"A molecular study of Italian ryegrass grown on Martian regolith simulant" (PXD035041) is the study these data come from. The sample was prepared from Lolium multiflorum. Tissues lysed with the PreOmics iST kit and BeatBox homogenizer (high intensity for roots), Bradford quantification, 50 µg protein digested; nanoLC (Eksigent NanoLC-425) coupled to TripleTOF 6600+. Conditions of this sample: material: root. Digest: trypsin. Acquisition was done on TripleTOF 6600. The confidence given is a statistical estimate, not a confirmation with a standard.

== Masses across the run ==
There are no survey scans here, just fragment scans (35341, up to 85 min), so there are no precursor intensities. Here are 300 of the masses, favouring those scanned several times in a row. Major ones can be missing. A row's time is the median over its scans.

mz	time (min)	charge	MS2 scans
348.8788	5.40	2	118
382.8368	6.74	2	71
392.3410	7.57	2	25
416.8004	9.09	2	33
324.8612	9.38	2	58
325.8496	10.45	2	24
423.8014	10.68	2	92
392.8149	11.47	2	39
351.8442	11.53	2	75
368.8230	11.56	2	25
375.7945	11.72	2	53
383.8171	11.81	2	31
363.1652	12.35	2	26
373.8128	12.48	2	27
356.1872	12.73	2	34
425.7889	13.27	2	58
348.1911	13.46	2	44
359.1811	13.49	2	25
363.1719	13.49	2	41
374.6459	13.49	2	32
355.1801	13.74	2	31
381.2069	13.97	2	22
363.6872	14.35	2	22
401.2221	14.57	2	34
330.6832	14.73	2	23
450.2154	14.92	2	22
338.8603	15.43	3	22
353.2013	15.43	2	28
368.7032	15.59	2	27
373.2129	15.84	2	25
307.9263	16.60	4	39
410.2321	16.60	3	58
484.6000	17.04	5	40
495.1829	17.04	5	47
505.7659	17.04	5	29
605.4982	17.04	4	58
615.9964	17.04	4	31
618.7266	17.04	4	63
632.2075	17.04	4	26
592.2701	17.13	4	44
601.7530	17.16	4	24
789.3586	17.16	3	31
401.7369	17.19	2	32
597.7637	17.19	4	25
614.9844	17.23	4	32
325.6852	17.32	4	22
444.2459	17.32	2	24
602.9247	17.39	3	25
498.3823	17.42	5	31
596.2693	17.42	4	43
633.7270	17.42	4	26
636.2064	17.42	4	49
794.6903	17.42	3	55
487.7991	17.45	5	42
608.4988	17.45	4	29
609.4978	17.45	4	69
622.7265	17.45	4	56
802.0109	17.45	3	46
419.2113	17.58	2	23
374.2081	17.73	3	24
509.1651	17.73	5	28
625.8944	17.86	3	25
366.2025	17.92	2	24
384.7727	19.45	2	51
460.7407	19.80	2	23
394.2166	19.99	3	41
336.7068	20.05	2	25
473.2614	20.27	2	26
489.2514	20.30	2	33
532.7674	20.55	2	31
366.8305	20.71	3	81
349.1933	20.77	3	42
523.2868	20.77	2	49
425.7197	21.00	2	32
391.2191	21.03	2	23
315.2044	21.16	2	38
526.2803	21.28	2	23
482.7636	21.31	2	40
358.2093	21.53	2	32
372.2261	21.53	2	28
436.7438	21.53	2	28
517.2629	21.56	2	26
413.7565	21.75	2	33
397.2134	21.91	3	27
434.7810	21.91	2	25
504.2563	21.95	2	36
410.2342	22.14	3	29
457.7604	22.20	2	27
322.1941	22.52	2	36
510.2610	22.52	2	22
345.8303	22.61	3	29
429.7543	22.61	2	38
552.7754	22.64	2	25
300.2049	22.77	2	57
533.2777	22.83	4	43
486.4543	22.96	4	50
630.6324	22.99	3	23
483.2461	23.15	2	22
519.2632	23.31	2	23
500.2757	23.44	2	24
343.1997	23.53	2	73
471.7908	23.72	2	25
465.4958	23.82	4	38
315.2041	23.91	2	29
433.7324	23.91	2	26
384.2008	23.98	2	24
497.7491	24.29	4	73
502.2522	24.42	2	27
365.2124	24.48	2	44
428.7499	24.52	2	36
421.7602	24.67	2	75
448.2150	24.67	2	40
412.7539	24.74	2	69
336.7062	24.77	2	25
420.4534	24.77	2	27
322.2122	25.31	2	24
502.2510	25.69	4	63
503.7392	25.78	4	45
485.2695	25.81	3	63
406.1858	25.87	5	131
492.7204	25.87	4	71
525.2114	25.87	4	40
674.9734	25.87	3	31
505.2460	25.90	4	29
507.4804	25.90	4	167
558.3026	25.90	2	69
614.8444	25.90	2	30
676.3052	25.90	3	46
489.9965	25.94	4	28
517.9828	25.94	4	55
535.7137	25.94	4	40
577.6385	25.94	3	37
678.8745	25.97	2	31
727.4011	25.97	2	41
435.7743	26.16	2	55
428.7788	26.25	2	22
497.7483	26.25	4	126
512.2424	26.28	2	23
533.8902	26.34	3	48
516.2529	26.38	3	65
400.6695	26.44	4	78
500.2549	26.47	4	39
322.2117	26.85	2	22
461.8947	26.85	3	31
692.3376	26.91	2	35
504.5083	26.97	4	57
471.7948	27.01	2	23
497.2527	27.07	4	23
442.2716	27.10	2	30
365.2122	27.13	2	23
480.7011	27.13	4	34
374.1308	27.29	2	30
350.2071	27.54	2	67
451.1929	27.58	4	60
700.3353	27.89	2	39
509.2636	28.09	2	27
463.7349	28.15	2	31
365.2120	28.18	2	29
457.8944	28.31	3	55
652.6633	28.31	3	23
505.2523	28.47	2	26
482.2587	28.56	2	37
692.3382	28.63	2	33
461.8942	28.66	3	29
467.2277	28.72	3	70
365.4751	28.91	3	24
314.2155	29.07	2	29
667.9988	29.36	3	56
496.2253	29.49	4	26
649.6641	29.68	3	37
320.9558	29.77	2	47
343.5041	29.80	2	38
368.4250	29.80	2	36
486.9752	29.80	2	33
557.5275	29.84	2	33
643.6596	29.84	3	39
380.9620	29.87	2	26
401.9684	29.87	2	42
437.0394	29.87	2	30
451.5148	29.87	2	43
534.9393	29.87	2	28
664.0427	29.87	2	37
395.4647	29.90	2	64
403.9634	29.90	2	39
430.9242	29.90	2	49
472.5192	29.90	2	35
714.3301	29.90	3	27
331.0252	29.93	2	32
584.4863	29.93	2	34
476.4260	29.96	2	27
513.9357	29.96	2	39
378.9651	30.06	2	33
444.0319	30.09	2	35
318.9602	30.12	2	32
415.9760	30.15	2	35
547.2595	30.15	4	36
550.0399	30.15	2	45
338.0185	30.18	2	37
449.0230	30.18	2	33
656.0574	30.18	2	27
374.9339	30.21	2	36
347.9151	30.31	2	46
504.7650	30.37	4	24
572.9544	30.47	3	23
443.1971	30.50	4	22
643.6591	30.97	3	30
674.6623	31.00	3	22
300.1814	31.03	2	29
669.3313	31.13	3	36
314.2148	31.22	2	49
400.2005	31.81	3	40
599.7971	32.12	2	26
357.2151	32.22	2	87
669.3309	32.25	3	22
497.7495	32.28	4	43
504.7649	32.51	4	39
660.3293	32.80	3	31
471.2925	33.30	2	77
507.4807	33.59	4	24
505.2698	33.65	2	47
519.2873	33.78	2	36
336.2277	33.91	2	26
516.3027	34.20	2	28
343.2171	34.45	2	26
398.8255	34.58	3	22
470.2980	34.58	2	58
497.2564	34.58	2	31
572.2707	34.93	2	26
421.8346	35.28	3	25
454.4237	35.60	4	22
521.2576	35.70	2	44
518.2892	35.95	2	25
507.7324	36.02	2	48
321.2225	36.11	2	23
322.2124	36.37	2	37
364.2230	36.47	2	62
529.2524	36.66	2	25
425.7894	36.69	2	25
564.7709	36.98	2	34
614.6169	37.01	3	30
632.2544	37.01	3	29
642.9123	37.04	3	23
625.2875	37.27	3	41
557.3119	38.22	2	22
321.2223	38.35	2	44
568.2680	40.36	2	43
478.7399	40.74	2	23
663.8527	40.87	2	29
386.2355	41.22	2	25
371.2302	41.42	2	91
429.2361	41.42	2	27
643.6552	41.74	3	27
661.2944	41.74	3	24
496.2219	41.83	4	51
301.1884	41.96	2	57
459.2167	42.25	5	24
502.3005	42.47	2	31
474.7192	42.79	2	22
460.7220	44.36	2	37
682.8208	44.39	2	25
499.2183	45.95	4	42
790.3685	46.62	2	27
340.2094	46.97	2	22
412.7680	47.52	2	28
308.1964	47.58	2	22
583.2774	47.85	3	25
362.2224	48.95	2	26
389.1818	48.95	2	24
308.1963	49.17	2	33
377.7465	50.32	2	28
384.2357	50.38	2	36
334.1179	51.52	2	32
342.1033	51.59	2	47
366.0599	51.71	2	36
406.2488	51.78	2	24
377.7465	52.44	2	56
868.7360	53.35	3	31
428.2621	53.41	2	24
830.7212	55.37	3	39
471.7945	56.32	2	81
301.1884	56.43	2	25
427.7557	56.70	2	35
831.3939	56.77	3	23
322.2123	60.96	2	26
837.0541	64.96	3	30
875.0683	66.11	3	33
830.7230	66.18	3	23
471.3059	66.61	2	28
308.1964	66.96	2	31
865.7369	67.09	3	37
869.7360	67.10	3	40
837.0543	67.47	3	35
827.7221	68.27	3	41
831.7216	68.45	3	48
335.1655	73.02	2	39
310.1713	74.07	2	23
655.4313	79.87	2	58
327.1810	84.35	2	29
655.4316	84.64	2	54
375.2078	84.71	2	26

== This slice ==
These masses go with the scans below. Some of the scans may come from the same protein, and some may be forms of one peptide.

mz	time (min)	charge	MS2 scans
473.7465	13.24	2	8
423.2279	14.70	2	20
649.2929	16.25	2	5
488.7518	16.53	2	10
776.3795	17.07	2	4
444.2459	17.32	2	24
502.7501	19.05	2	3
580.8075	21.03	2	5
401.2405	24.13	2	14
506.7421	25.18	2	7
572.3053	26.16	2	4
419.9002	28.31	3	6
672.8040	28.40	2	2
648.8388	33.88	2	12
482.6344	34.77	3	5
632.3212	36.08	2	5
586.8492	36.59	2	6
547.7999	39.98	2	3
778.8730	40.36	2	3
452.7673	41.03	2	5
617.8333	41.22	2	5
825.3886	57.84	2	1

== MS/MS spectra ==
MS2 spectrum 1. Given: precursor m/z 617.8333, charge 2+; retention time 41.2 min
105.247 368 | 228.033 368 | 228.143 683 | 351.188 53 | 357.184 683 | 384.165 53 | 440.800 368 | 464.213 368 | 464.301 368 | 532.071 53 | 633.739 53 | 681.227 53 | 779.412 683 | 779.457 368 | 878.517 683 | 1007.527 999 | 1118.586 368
Identified fragments:
228.143 → b2
357.184 → b3
464.301 → y4
779.412 → y7
878.517 → y8
1007.527 → y9
1118.586 → y10-NH3
Candidate: VQEVVSEIFGK (very likely, 90%)
Source protein: Heat shock 70 kDa protein, mitochondrial (QYE76_055134, A0AAD8T0G4)

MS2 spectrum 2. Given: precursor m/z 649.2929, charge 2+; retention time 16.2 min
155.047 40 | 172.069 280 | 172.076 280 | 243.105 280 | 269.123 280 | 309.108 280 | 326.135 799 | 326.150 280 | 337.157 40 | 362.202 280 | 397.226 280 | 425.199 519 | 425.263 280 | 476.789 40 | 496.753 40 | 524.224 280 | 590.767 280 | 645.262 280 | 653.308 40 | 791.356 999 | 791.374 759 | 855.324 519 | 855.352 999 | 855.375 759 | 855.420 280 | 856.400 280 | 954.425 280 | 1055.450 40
Identified fragments:
155.047 → b2-NH3
172.069 → b2
243.105 → b3
326.150 → b4-H2O
425.199 → b5-H2O
524.224 → y4
791.356 → y7-CH4SO
855.352 → y7
954.425 → y8
1055.450 → y9
Candidate: GNATVPAM(+31.99)EM(+15.99)TK (long shot, 35%)
Source protein: 5-methyltetrahydropteroyltriglutamate--homocysteine S-methyltransferase (QYE76_001110, A0AAD8RK10), if the peptide is right

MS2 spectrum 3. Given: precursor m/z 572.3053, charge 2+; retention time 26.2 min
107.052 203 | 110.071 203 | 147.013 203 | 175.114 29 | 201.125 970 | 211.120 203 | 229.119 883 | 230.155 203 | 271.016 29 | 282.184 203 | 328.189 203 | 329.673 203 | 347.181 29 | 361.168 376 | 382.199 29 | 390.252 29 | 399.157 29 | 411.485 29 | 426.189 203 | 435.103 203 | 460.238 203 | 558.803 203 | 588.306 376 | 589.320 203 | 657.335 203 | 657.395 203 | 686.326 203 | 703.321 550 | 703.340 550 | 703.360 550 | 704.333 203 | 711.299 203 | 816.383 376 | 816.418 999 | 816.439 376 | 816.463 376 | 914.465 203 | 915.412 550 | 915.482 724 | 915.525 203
Identified fragments:
175.114 → y1
201.125 → a2
229.119 → b2
328.189 → b3
361.168 → y3
460.238 → y4
588.306 → y5
686.326 → y6-NH3
703.340 → y6
704.333 → y6 13C
816.418 → y7
915.482 → y8
Candidate: EVVIDQVGER (near certain, 99%)
Source protein: ADF-H domain-containing protein (QYE76_060688, A0AAD8S0W4)

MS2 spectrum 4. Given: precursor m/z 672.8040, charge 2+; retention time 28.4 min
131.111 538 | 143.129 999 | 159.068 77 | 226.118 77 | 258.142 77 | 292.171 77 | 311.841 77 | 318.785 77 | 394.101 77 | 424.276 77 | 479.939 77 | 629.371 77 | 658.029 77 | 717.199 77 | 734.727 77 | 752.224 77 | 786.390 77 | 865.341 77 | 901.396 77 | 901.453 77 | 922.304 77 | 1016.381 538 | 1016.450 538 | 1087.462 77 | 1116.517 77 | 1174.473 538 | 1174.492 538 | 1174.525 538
Identified fragments:
258.142 → b3
786.390 → y6
901.396 → y7
1016.450 → y8
1087.462 → y9
1174.492 → y10
Candidate: GISADDM(+31.99)EAIYK (long shot, 35%)
Source protein: Large ribosomal subunit protein uL18 C-terminal eukaryotes domain-containing protein (QYE76_063361, A0AAD8W6H5), if the peptide is right

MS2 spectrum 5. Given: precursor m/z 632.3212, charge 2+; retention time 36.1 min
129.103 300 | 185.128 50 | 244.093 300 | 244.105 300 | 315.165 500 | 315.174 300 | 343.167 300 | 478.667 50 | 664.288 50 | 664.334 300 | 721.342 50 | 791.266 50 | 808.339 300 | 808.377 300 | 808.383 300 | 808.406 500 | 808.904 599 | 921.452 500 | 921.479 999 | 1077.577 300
Identified fragments:
244.093 → b3
315.165 → a4
343.167 → b4
664.334 → y5
721.342 → y6
808.406 → y7
921.479 → y8
1077.577 → y10
Candidate: DAGVISGLNVM(+31.99)R (very likely, 85%)
Source protein: Heat shock protein 70 (QYE76_068999, A0AAD8SFX7)

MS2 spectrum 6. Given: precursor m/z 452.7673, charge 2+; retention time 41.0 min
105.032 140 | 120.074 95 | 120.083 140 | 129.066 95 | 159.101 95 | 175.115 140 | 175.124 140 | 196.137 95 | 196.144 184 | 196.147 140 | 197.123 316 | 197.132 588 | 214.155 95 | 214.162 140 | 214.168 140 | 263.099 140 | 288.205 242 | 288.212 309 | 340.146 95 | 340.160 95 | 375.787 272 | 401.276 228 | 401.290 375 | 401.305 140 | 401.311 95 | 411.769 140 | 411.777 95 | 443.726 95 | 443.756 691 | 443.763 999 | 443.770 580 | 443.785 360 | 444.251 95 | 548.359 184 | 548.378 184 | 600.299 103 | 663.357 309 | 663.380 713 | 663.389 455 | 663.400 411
Identified fragments:
120.083 → F immonium
214.155 → a2
288.205 → y2
401.290 → y3
443.763 → p-H2O²⁺
444.251 → p-NH3²⁺
548.359 → y4
663.380 → y5
Candidate: QIDFLIR (near certain, 99%)
Source protein: Ribulose bisphosphate carboxylase small subunit, chloroplastic (RBCS, A0AAD8T7V6)

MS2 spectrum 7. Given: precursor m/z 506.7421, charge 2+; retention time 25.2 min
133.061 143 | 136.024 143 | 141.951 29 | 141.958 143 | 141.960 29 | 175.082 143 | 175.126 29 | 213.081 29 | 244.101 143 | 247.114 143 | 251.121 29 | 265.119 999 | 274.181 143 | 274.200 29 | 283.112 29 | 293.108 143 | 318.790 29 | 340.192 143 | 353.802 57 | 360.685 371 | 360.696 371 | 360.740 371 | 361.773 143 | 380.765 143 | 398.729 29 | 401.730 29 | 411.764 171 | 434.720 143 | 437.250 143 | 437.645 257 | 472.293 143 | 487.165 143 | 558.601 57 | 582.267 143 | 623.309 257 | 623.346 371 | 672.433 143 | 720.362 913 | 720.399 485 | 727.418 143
Identified fragments:
265.119 → a2
274.181 → y2
293.108 → b2
360.685 → y6²⁺
437.250 → y3
487.165 → b4-H2O
623.309 → y5
720.362 → y6
Candidate: EYPDAYVR (very likely, 85%)
Source protein: Ribulose bisphosphate carboxylase small subunit, chloroplastic (RBCS, A0AAD8T7V6)

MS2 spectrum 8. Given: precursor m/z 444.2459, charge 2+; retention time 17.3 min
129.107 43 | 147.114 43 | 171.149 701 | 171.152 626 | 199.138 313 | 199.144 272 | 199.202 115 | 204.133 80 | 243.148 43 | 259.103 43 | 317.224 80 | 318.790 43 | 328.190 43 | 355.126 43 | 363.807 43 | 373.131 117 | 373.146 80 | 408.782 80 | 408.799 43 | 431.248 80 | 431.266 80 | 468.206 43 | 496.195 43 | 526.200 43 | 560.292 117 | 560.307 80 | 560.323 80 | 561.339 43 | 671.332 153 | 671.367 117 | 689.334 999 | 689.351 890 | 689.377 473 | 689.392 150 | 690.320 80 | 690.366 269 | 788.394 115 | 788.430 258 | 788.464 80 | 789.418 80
Identified fragments:
129.107 → y1-H2O
147.114 → y1
171.149 → a2
199.144 → b2
204.133 → y2
317.224 → y3
328.190 → b3
431.266 → y4
560.307 → y5
671.332 → y6-H2O
689.351 → y6
788.430 → y7
Candidate: VVEENLGK (near certain, 99%)
Source protein: glutathione transferase (QYE76_055076, A0AAD8SZQ8)

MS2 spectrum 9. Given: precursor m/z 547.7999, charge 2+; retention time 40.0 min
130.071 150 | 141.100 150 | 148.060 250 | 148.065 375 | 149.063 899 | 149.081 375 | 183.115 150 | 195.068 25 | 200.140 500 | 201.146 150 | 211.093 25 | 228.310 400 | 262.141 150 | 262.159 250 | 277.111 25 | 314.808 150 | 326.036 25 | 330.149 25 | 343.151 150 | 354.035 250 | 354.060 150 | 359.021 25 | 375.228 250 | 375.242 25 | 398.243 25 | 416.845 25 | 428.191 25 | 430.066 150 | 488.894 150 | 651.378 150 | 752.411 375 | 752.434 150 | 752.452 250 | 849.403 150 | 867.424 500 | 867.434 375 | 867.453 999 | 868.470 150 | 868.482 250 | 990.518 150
Identified fragments:
200.140 → a2
201.146 → a2 13C
262.159 → y2
343.151 → b3
375.242 → y3
651.378 → y5
752.434 → y6
867.453 → y7
868.470 → y7 13C
Candidate: NLDTYLLSR (likely, 70%)
Source protein: Translation elongation factor EF1B beta/delta subunit guanine nucleotide exchange domain-containing protein (QYE76_039736, A0AAD8WUS5), if the peptide is right

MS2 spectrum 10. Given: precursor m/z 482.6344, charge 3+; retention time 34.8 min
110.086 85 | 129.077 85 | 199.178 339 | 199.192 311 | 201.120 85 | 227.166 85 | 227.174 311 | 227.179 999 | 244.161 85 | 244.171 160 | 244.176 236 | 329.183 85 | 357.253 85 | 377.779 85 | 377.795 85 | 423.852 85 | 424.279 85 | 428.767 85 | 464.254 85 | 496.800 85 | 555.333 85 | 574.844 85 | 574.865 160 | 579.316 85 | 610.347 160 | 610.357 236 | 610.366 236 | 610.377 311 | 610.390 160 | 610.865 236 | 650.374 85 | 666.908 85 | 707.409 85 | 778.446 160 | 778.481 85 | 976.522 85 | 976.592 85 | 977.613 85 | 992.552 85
Identified fragments:
199.178 → a2
227.174 → b2
244.161 → y2
329.183 → int. AGVT
357.253 → y3
496.800 → y10²⁺
555.333 → b6
574.844 → y12²⁺
610.366 → y13²⁺
610.865 → y13²⁺ 13C
650.374 → b14²⁺
666.908 → y14²⁺
707.409 → y7
778.446 → y8
992.552 → y10
Candidate: LLAGVTIAHGGVLPK (near certain, 99%)
Source protein: Histone H2A (QYE76_068971, A0AAD8WC73)

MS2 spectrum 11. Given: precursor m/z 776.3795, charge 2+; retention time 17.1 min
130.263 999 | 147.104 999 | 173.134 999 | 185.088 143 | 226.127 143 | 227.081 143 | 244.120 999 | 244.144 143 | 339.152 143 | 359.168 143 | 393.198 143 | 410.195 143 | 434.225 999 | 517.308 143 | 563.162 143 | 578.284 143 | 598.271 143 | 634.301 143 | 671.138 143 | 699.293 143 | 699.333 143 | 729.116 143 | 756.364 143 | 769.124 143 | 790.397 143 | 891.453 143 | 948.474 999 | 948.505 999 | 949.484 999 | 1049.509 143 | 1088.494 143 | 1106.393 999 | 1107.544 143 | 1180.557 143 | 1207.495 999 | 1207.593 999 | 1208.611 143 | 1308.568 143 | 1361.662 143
Identified fragments:
226.127 → b3-H2O
244.120 → b3
434.225 → y4
634.301 → y6
790.397 → y8
891.453 → y9
948.474 → y10
949.484 → y10 13C
1049.509 → y11
1088.494 → y12-H2O
1207.593 → y13
1208.611 → y13 13C
1361.662 → y15-H2O
Candidate: TAATTGTGTGVEATGEK (near certain, 99%)
Source protein: Dehydrin (QYE76_006891, A0AAD8RZ53)

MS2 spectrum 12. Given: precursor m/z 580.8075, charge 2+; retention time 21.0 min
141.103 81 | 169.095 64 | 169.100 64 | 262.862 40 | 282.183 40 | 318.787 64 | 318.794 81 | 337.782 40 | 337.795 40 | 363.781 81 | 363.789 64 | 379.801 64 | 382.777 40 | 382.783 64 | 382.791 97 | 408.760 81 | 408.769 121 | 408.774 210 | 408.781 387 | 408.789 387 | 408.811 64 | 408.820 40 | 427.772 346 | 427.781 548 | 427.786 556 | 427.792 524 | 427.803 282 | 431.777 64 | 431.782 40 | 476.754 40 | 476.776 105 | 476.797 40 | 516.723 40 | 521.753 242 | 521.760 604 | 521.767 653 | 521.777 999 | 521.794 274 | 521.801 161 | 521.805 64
Identified fragments: nothing assigned
Candidate: not identified

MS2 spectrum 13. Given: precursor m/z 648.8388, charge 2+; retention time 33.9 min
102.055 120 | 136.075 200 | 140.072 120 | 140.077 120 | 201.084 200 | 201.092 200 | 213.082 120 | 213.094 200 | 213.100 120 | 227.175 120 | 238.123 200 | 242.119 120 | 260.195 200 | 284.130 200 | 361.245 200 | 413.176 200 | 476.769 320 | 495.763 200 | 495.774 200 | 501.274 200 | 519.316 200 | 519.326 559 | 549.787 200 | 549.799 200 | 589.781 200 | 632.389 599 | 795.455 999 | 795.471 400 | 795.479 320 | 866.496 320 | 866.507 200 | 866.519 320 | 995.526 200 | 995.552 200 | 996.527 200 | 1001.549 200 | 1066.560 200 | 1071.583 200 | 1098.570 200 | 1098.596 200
Identified fragments:
102.055 → a1
136.075 → Y immonium
213.082 → b2-H2O
260.195 → y2
284.130 → b3-H2O
361.245 → y3
413.176 → b4-H2O
519.316 → y5
632.389 → y6
795.455 → y7
866.496 → y8
995.552 → y9
1066.560 → y10
Candidate: ETAEAYLGTTIK (near certain, 99%)
Source protein: Heat shock protein 70 (QYE76_068999, A0AAD8SFX7)

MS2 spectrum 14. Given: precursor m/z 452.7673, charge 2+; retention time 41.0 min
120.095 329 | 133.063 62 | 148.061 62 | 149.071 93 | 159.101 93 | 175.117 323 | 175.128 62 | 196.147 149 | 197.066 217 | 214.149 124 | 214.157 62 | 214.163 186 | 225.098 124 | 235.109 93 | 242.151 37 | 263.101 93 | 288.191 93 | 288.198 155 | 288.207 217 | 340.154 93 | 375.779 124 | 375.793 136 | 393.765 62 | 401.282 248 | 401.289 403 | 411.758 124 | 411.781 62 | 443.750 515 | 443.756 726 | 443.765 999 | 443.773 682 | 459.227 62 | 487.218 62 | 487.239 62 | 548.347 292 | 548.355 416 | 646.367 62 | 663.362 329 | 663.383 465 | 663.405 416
Same precursor as scan 6 and at about the same time. Shared peaks include that scan's y2, y3, y4 and y5.
Identified fragments:
175.117 → y1
214.157 → a2
242.151 → b2
288.207 → y2
340.154 → b3-NH3
401.289 → y3
443.765 → p-H2O²⁺
487.218 → b4-NH3
548.355 → y4
646.367 → y5-NH3
663.383 → y5
Candidate: QIDFLIR (near certain, 99%)
Source protein: Ribulose bisphosphate carboxylase small subunit, chloroplastic (RBCS, A0AAD8T7V6)

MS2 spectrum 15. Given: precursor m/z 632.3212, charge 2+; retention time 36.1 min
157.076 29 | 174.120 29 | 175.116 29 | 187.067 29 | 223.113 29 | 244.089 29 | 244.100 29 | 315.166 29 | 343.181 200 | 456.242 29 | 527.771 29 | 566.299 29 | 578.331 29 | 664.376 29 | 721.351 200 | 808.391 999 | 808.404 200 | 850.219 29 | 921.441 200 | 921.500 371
The same precursor as scan 5 and at about the same time. Shared peaks include that scan's b3, y6, y7 and y8.
Identified fragments:
175.116 → y1
187.067 → b2
244.089 → b3
456.242 → b5
566.299 → y11-NH3²⁺
721.351 → y6
808.404 → y7
921.500 → y8
Candidate: DAGVISGLNVM(+31.99)R (very likely, 85%)
Source protein: Heat shock protein 70 (QYE76_068999, A0AAD8SFX7)

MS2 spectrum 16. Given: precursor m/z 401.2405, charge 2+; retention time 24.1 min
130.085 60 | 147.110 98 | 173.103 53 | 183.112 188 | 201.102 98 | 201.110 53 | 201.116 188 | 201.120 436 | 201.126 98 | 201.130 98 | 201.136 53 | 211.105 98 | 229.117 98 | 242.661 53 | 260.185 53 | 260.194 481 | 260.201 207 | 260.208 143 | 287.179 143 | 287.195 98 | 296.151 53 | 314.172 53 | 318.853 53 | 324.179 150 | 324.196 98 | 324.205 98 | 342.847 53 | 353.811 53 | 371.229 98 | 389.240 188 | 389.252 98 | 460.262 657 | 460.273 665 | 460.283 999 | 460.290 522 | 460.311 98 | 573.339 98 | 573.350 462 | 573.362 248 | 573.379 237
Identified fragments:
130.085 → y1-NH3
147.110 → y1
201.126 → a2
211.105 → b2-H2O
229.117 → b2
260.194 → y2
287.179 → y5²⁺
314.172 → int. IAE
324.196 → b3-H2O
371.229 → y3-H2O
389.240 → y3
460.273 → y4
573.362 → y5
Candidate: EVIAELK (very likely, 95%)
Source protein: 5-methyltetrahydropteroyltriglutamate--homocysteine S-methyltransferase (QYE76_001110, A0AAD8RK10)

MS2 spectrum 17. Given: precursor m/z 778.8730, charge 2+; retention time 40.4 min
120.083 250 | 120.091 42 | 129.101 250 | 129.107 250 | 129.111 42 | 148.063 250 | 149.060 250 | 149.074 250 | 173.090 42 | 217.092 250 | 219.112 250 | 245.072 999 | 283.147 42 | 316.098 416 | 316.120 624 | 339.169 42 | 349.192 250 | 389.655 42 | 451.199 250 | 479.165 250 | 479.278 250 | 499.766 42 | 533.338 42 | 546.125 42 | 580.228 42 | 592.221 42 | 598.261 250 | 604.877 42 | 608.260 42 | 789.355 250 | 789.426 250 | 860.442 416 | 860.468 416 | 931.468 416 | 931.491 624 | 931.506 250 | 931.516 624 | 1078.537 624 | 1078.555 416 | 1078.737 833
Identified fragments:
120.083 → F immonium
129.111 → R immonium
245.072 → b2
316.120 → b3
349.192 → y3
479.165 → b4
789.426 → y8
860.468 → y9
931.491 → y10
1078.555 → y11
Candidate: DEAYFAANAAALSSR (near certain, 99%)
Source protein: 5-methyltetrahydropteroyltriglutamate--homocysteine S-methyltransferase (QYE76_001110, A0AAD8RK10)

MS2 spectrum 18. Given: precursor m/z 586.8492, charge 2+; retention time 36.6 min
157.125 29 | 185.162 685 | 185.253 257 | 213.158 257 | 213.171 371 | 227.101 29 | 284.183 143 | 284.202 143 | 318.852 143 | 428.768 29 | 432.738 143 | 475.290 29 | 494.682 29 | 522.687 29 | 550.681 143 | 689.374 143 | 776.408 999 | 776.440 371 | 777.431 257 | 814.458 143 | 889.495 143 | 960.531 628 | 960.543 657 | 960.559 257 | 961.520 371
Identified fragments:
185.162 → a2
213.158 → b2
284.202 → b3
475.290 → y5
689.374 → y7
776.408 → y8
889.495 → y9
960.531 → y10
961.520 → y10 13C
Candidate: VIAISDVTGAVK (very likely, 90%)
Source protein: Glutamate dehydrogenase (QYE76_061252, A0AAD8S0W3)

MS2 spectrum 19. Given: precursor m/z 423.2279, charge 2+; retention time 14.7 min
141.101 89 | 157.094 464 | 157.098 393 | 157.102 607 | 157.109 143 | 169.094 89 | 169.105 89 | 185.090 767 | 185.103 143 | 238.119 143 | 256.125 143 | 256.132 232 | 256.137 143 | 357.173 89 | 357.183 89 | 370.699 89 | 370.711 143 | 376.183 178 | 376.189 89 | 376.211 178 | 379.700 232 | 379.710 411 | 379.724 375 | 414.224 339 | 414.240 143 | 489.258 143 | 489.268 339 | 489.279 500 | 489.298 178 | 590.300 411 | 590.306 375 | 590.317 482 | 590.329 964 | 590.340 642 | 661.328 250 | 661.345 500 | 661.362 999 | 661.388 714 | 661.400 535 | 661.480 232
Identified fragments:
157.098 → a2
157.109 → y1-H2O
185.090 → b2
238.119 → b3-H2O
256.132 → b3
357.173 → b4
370.711 → y7-H2O²⁺
379.710 → y7²⁺
414.224 → p-H2O²⁺
489.279 → y4
590.329 → y5
661.362 → y6
Candidate: SPATEGKR (likely, 80%)
Source protein: H15 domain-containing protein (QYE76_045313, A0AAD8WXJ1), if the peptide is right

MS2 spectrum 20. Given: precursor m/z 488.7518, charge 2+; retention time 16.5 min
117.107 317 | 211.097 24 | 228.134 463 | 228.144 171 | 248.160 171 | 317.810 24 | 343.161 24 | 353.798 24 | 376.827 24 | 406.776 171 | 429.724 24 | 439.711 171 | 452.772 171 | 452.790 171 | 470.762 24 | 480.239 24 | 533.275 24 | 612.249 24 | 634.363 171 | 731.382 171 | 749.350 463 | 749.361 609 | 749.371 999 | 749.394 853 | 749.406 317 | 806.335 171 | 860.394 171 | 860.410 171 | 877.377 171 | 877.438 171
Identified fragments:
228.134 → b2
248.160 → y2
343.161 → b3
480.239 → p-NH3²⁺
749.371 → y7
860.394 → y8-NH3
877.438 → y8
Candidate: VQDTGLDTK (very likely, 95%)
Source protein: Calnexin (QYE76_020124, A0AAD8R6F3)

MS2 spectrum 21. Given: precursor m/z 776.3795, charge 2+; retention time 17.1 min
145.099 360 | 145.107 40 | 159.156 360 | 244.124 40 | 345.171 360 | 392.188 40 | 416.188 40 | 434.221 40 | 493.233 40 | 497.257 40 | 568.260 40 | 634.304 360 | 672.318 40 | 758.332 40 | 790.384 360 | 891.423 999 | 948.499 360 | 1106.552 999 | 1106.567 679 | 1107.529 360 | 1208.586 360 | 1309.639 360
Same precursor as scan 11 and at about the same time. Recurring here: that scan's b3, y4, y6 and y8.
Identified fragments:
145.099 → a2
244.124 → b3
345.171 → b4
434.221 → y4
634.304 → y6
790.384 → y8
891.423 → y9
948.499 → y10
1106.552 → y12
Candidate: TAATTGTGTGVEATGEK (near certain, 99%)
Source protein: Dehydrin (QYE76_006891, A0AAD8RZ53)

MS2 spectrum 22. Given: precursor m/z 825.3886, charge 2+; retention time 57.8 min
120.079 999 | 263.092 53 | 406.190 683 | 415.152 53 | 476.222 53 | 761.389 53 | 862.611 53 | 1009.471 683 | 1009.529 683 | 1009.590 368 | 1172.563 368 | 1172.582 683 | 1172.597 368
Identified fragments:
120.079 → F immonium
263.092 → b2
406.190 → y4
761.389 → y7
1009.529 → y9
1172.582 → y10
Candidate: FDNTYFTELLSGDK (very likely, 90%)
Source protein: L-ascorbate peroxidase (QYE76_068818, A0AAD8SGX3)

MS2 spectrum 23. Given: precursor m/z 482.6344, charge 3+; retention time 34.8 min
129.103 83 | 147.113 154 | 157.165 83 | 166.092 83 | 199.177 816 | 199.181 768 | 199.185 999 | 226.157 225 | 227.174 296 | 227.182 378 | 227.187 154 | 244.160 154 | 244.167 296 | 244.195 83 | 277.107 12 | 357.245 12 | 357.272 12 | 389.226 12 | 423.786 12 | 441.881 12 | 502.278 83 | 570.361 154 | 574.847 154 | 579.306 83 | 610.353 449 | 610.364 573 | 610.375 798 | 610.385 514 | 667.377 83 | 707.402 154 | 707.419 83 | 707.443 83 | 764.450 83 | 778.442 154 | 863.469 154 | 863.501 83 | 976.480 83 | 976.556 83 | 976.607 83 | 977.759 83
Same precursor as scan 10 and at about the same time. Shared peaks include scan 10's b2, y2, y3, y7, y8, y12²⁺ and y13²⁺.
Identified fragments:
129.103 → y1-H2O
147.113 → y1
199.181 → a2
226.157 → y2-H2O
227.174 → b2
244.167 → y2
357.245 → y3
570.361 → y6
574.847 → y12²⁺
610.364 → y13²⁺
707.419 → y7
778.442 → y8
Candidate: LLAGVTIAHGGVLPK (near certain, 99%)
Source protein: Histone H2A (QYE76_068971, A0AAD8WC73)

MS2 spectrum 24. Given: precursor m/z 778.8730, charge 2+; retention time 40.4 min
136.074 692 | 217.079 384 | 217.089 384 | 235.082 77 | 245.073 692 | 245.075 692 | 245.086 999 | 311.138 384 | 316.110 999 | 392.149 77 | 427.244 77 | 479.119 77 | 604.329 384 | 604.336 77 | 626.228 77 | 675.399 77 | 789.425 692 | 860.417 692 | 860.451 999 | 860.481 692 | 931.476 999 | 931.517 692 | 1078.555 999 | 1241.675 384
The same precursor as scan 17 and at about the same time. Recurring here: scan 17's b2, y8, y9, y10 and y11.
Identified fragments:
136.074 → Y immonium
217.079 → a2
245.075 → b2
311.138 → int. YF
316.110 → b3
604.336 → y6
626.228 → b5
675.399 → y7
789.425 → y8
860.451 → y9
931.476 → y10
1078.555 → y11
1241.675 → y12
Candidate: DEAYFAANAAALSSR (near certain, 99%)
Source protein: 5-methyltetrahydropteroyltriglutamate--homocysteine S-methyltransferase (QYE76_001110, A0AAD8RK10)

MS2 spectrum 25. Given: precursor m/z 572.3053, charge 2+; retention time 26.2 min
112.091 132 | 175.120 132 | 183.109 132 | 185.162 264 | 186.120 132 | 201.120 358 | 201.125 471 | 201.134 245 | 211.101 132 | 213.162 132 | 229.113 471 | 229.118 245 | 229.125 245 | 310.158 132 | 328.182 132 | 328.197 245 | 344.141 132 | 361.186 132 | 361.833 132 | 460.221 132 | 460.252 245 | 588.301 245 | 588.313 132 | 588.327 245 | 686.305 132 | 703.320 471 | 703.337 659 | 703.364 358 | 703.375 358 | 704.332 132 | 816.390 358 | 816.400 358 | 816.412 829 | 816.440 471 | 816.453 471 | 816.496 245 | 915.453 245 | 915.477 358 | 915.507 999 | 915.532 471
The same precursor as scan 3 and at about the same time. The peaks in common include scan 3's b2, b3, y1, y5, y6, y7 and y8.
Identified fragments:
175.120 → y1
201.125 → a2
211.101 → b2-H2O
229.118 → b2
328.182 → b3
361.186 → y3
460.252 → y4
588.313 → y5
686.305 → y6-NH3
703.337 → y6
704.332 → y6 13C
816.412 → y7
915.477 → y8
Candidate: EVVIDQVGER (near certain, 99%)
Source protein: ADF-H domain-containing protein (QYE76_060688, A0AAD8S0W4)

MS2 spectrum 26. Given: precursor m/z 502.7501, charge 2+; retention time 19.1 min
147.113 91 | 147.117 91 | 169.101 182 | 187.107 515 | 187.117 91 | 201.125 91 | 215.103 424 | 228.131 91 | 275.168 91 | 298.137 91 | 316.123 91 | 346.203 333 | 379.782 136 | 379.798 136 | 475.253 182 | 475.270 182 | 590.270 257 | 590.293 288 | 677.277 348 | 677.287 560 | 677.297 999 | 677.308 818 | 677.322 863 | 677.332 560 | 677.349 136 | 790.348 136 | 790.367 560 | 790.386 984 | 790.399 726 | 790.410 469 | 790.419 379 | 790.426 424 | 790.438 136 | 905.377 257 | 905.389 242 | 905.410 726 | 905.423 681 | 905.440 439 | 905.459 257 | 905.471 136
Identified fragments:
147.113 → y1
187.107 → a2
215.103 → b2
275.168 → y2
346.203 → y3
475.253 → y4
590.270 → y5
677.308 → y6
790.399 → y7
905.423 → y8
Candidate: VDLSDEAQK (near certain, 99%)
Source protein: Elongation factor 1-gamma (QYE76_034576, A0AAD8R1B4)

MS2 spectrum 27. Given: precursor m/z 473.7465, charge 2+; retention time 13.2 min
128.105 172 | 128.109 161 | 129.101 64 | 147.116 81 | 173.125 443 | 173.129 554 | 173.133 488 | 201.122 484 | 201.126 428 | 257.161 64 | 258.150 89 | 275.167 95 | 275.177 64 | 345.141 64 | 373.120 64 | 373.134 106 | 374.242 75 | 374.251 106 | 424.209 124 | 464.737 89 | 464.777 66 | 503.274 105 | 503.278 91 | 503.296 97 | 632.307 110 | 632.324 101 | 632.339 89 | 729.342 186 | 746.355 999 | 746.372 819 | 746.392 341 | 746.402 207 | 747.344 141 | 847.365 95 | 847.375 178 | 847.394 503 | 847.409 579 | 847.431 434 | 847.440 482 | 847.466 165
Identified fragments:
129.101 → y1-H2O
147.116 → y1
173.129 → a2
201.122 → b2
257.161 → y2-H2O
258.150 → y2-NH3
275.167 → y2
345.141 → int. TNE
373.134 → int. NEE
374.242 → y3
424.209 → y7²⁺
464.737 → p-H2O²⁺
503.278 → y4
632.324 → y5
729.342 → y6-NH3
746.372 → y6
847.409 → y7
Candidate: VTNEEVQK (near certain, 99%)
Source protein: 5-methyltetrahydropteroyltriglutamate--homocysteine S-methyltransferase (QYE76_001110, A0AAD8RK10)

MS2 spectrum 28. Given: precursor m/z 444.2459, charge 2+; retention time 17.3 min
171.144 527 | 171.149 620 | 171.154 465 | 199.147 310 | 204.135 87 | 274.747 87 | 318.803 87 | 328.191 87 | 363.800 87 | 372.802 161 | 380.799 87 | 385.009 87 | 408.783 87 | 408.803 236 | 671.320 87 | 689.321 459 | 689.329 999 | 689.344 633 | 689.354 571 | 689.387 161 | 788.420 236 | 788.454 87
The same precursor as scan 8 and at about the same time. The peaks in common include that scan's b2, b3, y2, y6 and y7.
Identified fragments:
171.149 → a2
199.147 → b2
204.135 → y2
328.191 → b3
671.320 → y6-H2O
689.344 → y6
788.420 → y7
Candidate: VVEENLGK (near certain, 99%)
Source protein: glutathione transferase (QYE76_055076, A0AAD8SZQ8)

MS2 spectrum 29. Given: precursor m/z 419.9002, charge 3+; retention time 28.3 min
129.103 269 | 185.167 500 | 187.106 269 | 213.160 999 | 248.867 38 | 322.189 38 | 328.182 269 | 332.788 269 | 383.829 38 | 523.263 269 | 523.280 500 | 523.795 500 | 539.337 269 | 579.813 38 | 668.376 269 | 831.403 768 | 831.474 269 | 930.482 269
Identified fragments:
129.103 → y1-H2O
185.167 → a2
213.160 → b2
322.189 → int. AHL
328.182 → b3
523.263 → y9²⁺
539.337 → y5
579.813 → y10²⁺
668.376 → y6
831.403 → y7
930.482 → y8
Candidate: VLDVYEAHLAK (near certain, 99%)
Source protein: glutathione transferase (QYE76_057674, A0AAD8T4V9)

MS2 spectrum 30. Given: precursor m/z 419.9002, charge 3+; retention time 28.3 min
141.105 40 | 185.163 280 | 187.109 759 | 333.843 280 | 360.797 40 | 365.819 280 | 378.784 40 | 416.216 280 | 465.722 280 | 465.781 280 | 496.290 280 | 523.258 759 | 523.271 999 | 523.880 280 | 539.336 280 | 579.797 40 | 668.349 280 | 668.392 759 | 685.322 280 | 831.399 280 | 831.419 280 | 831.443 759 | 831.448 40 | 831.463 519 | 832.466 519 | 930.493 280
Same precursor as scan 29 and at about the same time. The peaks in common include scan 29's y5, y6, y8 and y9²⁺.
Identified fragments:
185.163 → a2
416.216 → y7²⁺
523.271 → y9²⁺
539.336 → y5
579.797 → y10²⁺
668.392 → y6
831.443 → y7
930.493 → y8
Candidate: VLDVYEAHLAK (near certain, 99%)
Source protein: glutathione transferase (QYE76_057674, A0AAD8T4V9)

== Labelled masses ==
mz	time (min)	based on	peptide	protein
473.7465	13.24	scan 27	VTNEEVQK	5-methyltetrahydropteroyltriglutamate--homocysteine S-methyltransferase (A0AAD8RK10)
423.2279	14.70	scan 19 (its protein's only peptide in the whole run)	SPATEGKR (uncertain)	H15 domain-containing protein (A0AAD8WXJ1), if the peptide is right (rests on one peptide)
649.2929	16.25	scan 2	GNATVPAM(+31.99)EM(+15.99)TK (only a guess)	5-methyltetrahydropteroyltriglutamate--homocysteine S-methyltransferase (A0AAD8RK10), if the peptide is right
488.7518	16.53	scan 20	VQDTGLDTK	Calnexin (A0AAD8R6F3)
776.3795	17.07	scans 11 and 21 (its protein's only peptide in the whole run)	TAATTGTGTGVEATGEK	Dehydrin (A0AAD8RZ53) (rests on one peptide)
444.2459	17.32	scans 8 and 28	VVEENLGK	glutathione transferase (A0AAD8SZQ8)
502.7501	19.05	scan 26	VDLSDEAQK	Elongation factor 1-gamma (A0AAD8R1B4)
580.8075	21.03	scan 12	no label	-
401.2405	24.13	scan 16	EVIAELK	5-methyltetrahydropteroyltriglutamate--homocysteine S-methyltransferase (A0AAD8RK10)
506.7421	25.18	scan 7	EYPDAYVR	RBCS
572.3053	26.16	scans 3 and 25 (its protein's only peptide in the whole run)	EVVIDQVGER	ADF-H domain-containing protein (A0AAD8S0W4) (rests on one peptide)
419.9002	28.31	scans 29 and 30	VLDVYEAHLAK	glutathione transferase (A0AAD8T4V9)
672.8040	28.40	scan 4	GISADDM(+31.99)EAIYK (only a guess)	Large ribosomal subunit protein uL18 C-terminal eukaryotes domain-containing protein (A0AAD8W6H5), if the peptide is right
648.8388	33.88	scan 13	ETAEAYLGTTIK	Heat shock protein 70 (A0AAD8SFX7)
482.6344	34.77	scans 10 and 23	LLAGVTIAHGGVLPK	Histone H2A (A0AAD8WC73)
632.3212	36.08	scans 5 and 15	DAGVISGLNVM(+31.99)R	Heat shock protein 70 (A0AAD8SFX7)
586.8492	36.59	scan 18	VIAISDVTGAVK	Glutamate dehydrogenase (A0AAD8S0W3)
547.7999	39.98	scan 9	NLDTYLLSR (uncertain)	Translation elongation factor EF1B beta/delta subunit guanine nucleotide exchange domain-containing protein (A0AAD8WUS5), if the peptide is right
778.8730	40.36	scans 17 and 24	DEAYFAANAAALSSR	5-methyltetrahydropteroyltriglutamate--homocysteine S-methyltransferase (A0AAD8RK10)
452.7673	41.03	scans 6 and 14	QIDFLIR	RBCS
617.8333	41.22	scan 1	VQEVVSEIFGK	Heat shock 70 kDa protein, mitochondrial (A0AAD8T0G4)
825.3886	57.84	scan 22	FDNTYFTELLSGDK	L-ascorbate peroxidase (A0AAD8SGX3)

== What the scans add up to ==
- Scans 5, 13 and 15: 2 peptides of Heat shock protein 70 (QYE76_068999, A0AAD8SFX7). These scans cover residues 133-144 and 164-175 of its 651 residues.
- Scans 6, 7 and 14: 2 peptides of Ribulose bisphosphate carboxylase small subunit, chloroplastic (RBCS, A0AAD8T7V6). These scans cover residues 75-81 and 138-145 of its 174 residues.
- Scans 16, 17, 24 and 27: 3 peptides of 5-methyltetrahydropteroyltriglutamate--homocysteine S-methyltransferase (QYE76_001110, A0AAD8RK10). These scans cover residues 190-196, 373-387 and 393-400 of its 765 residues. Scan 2 may belong here too.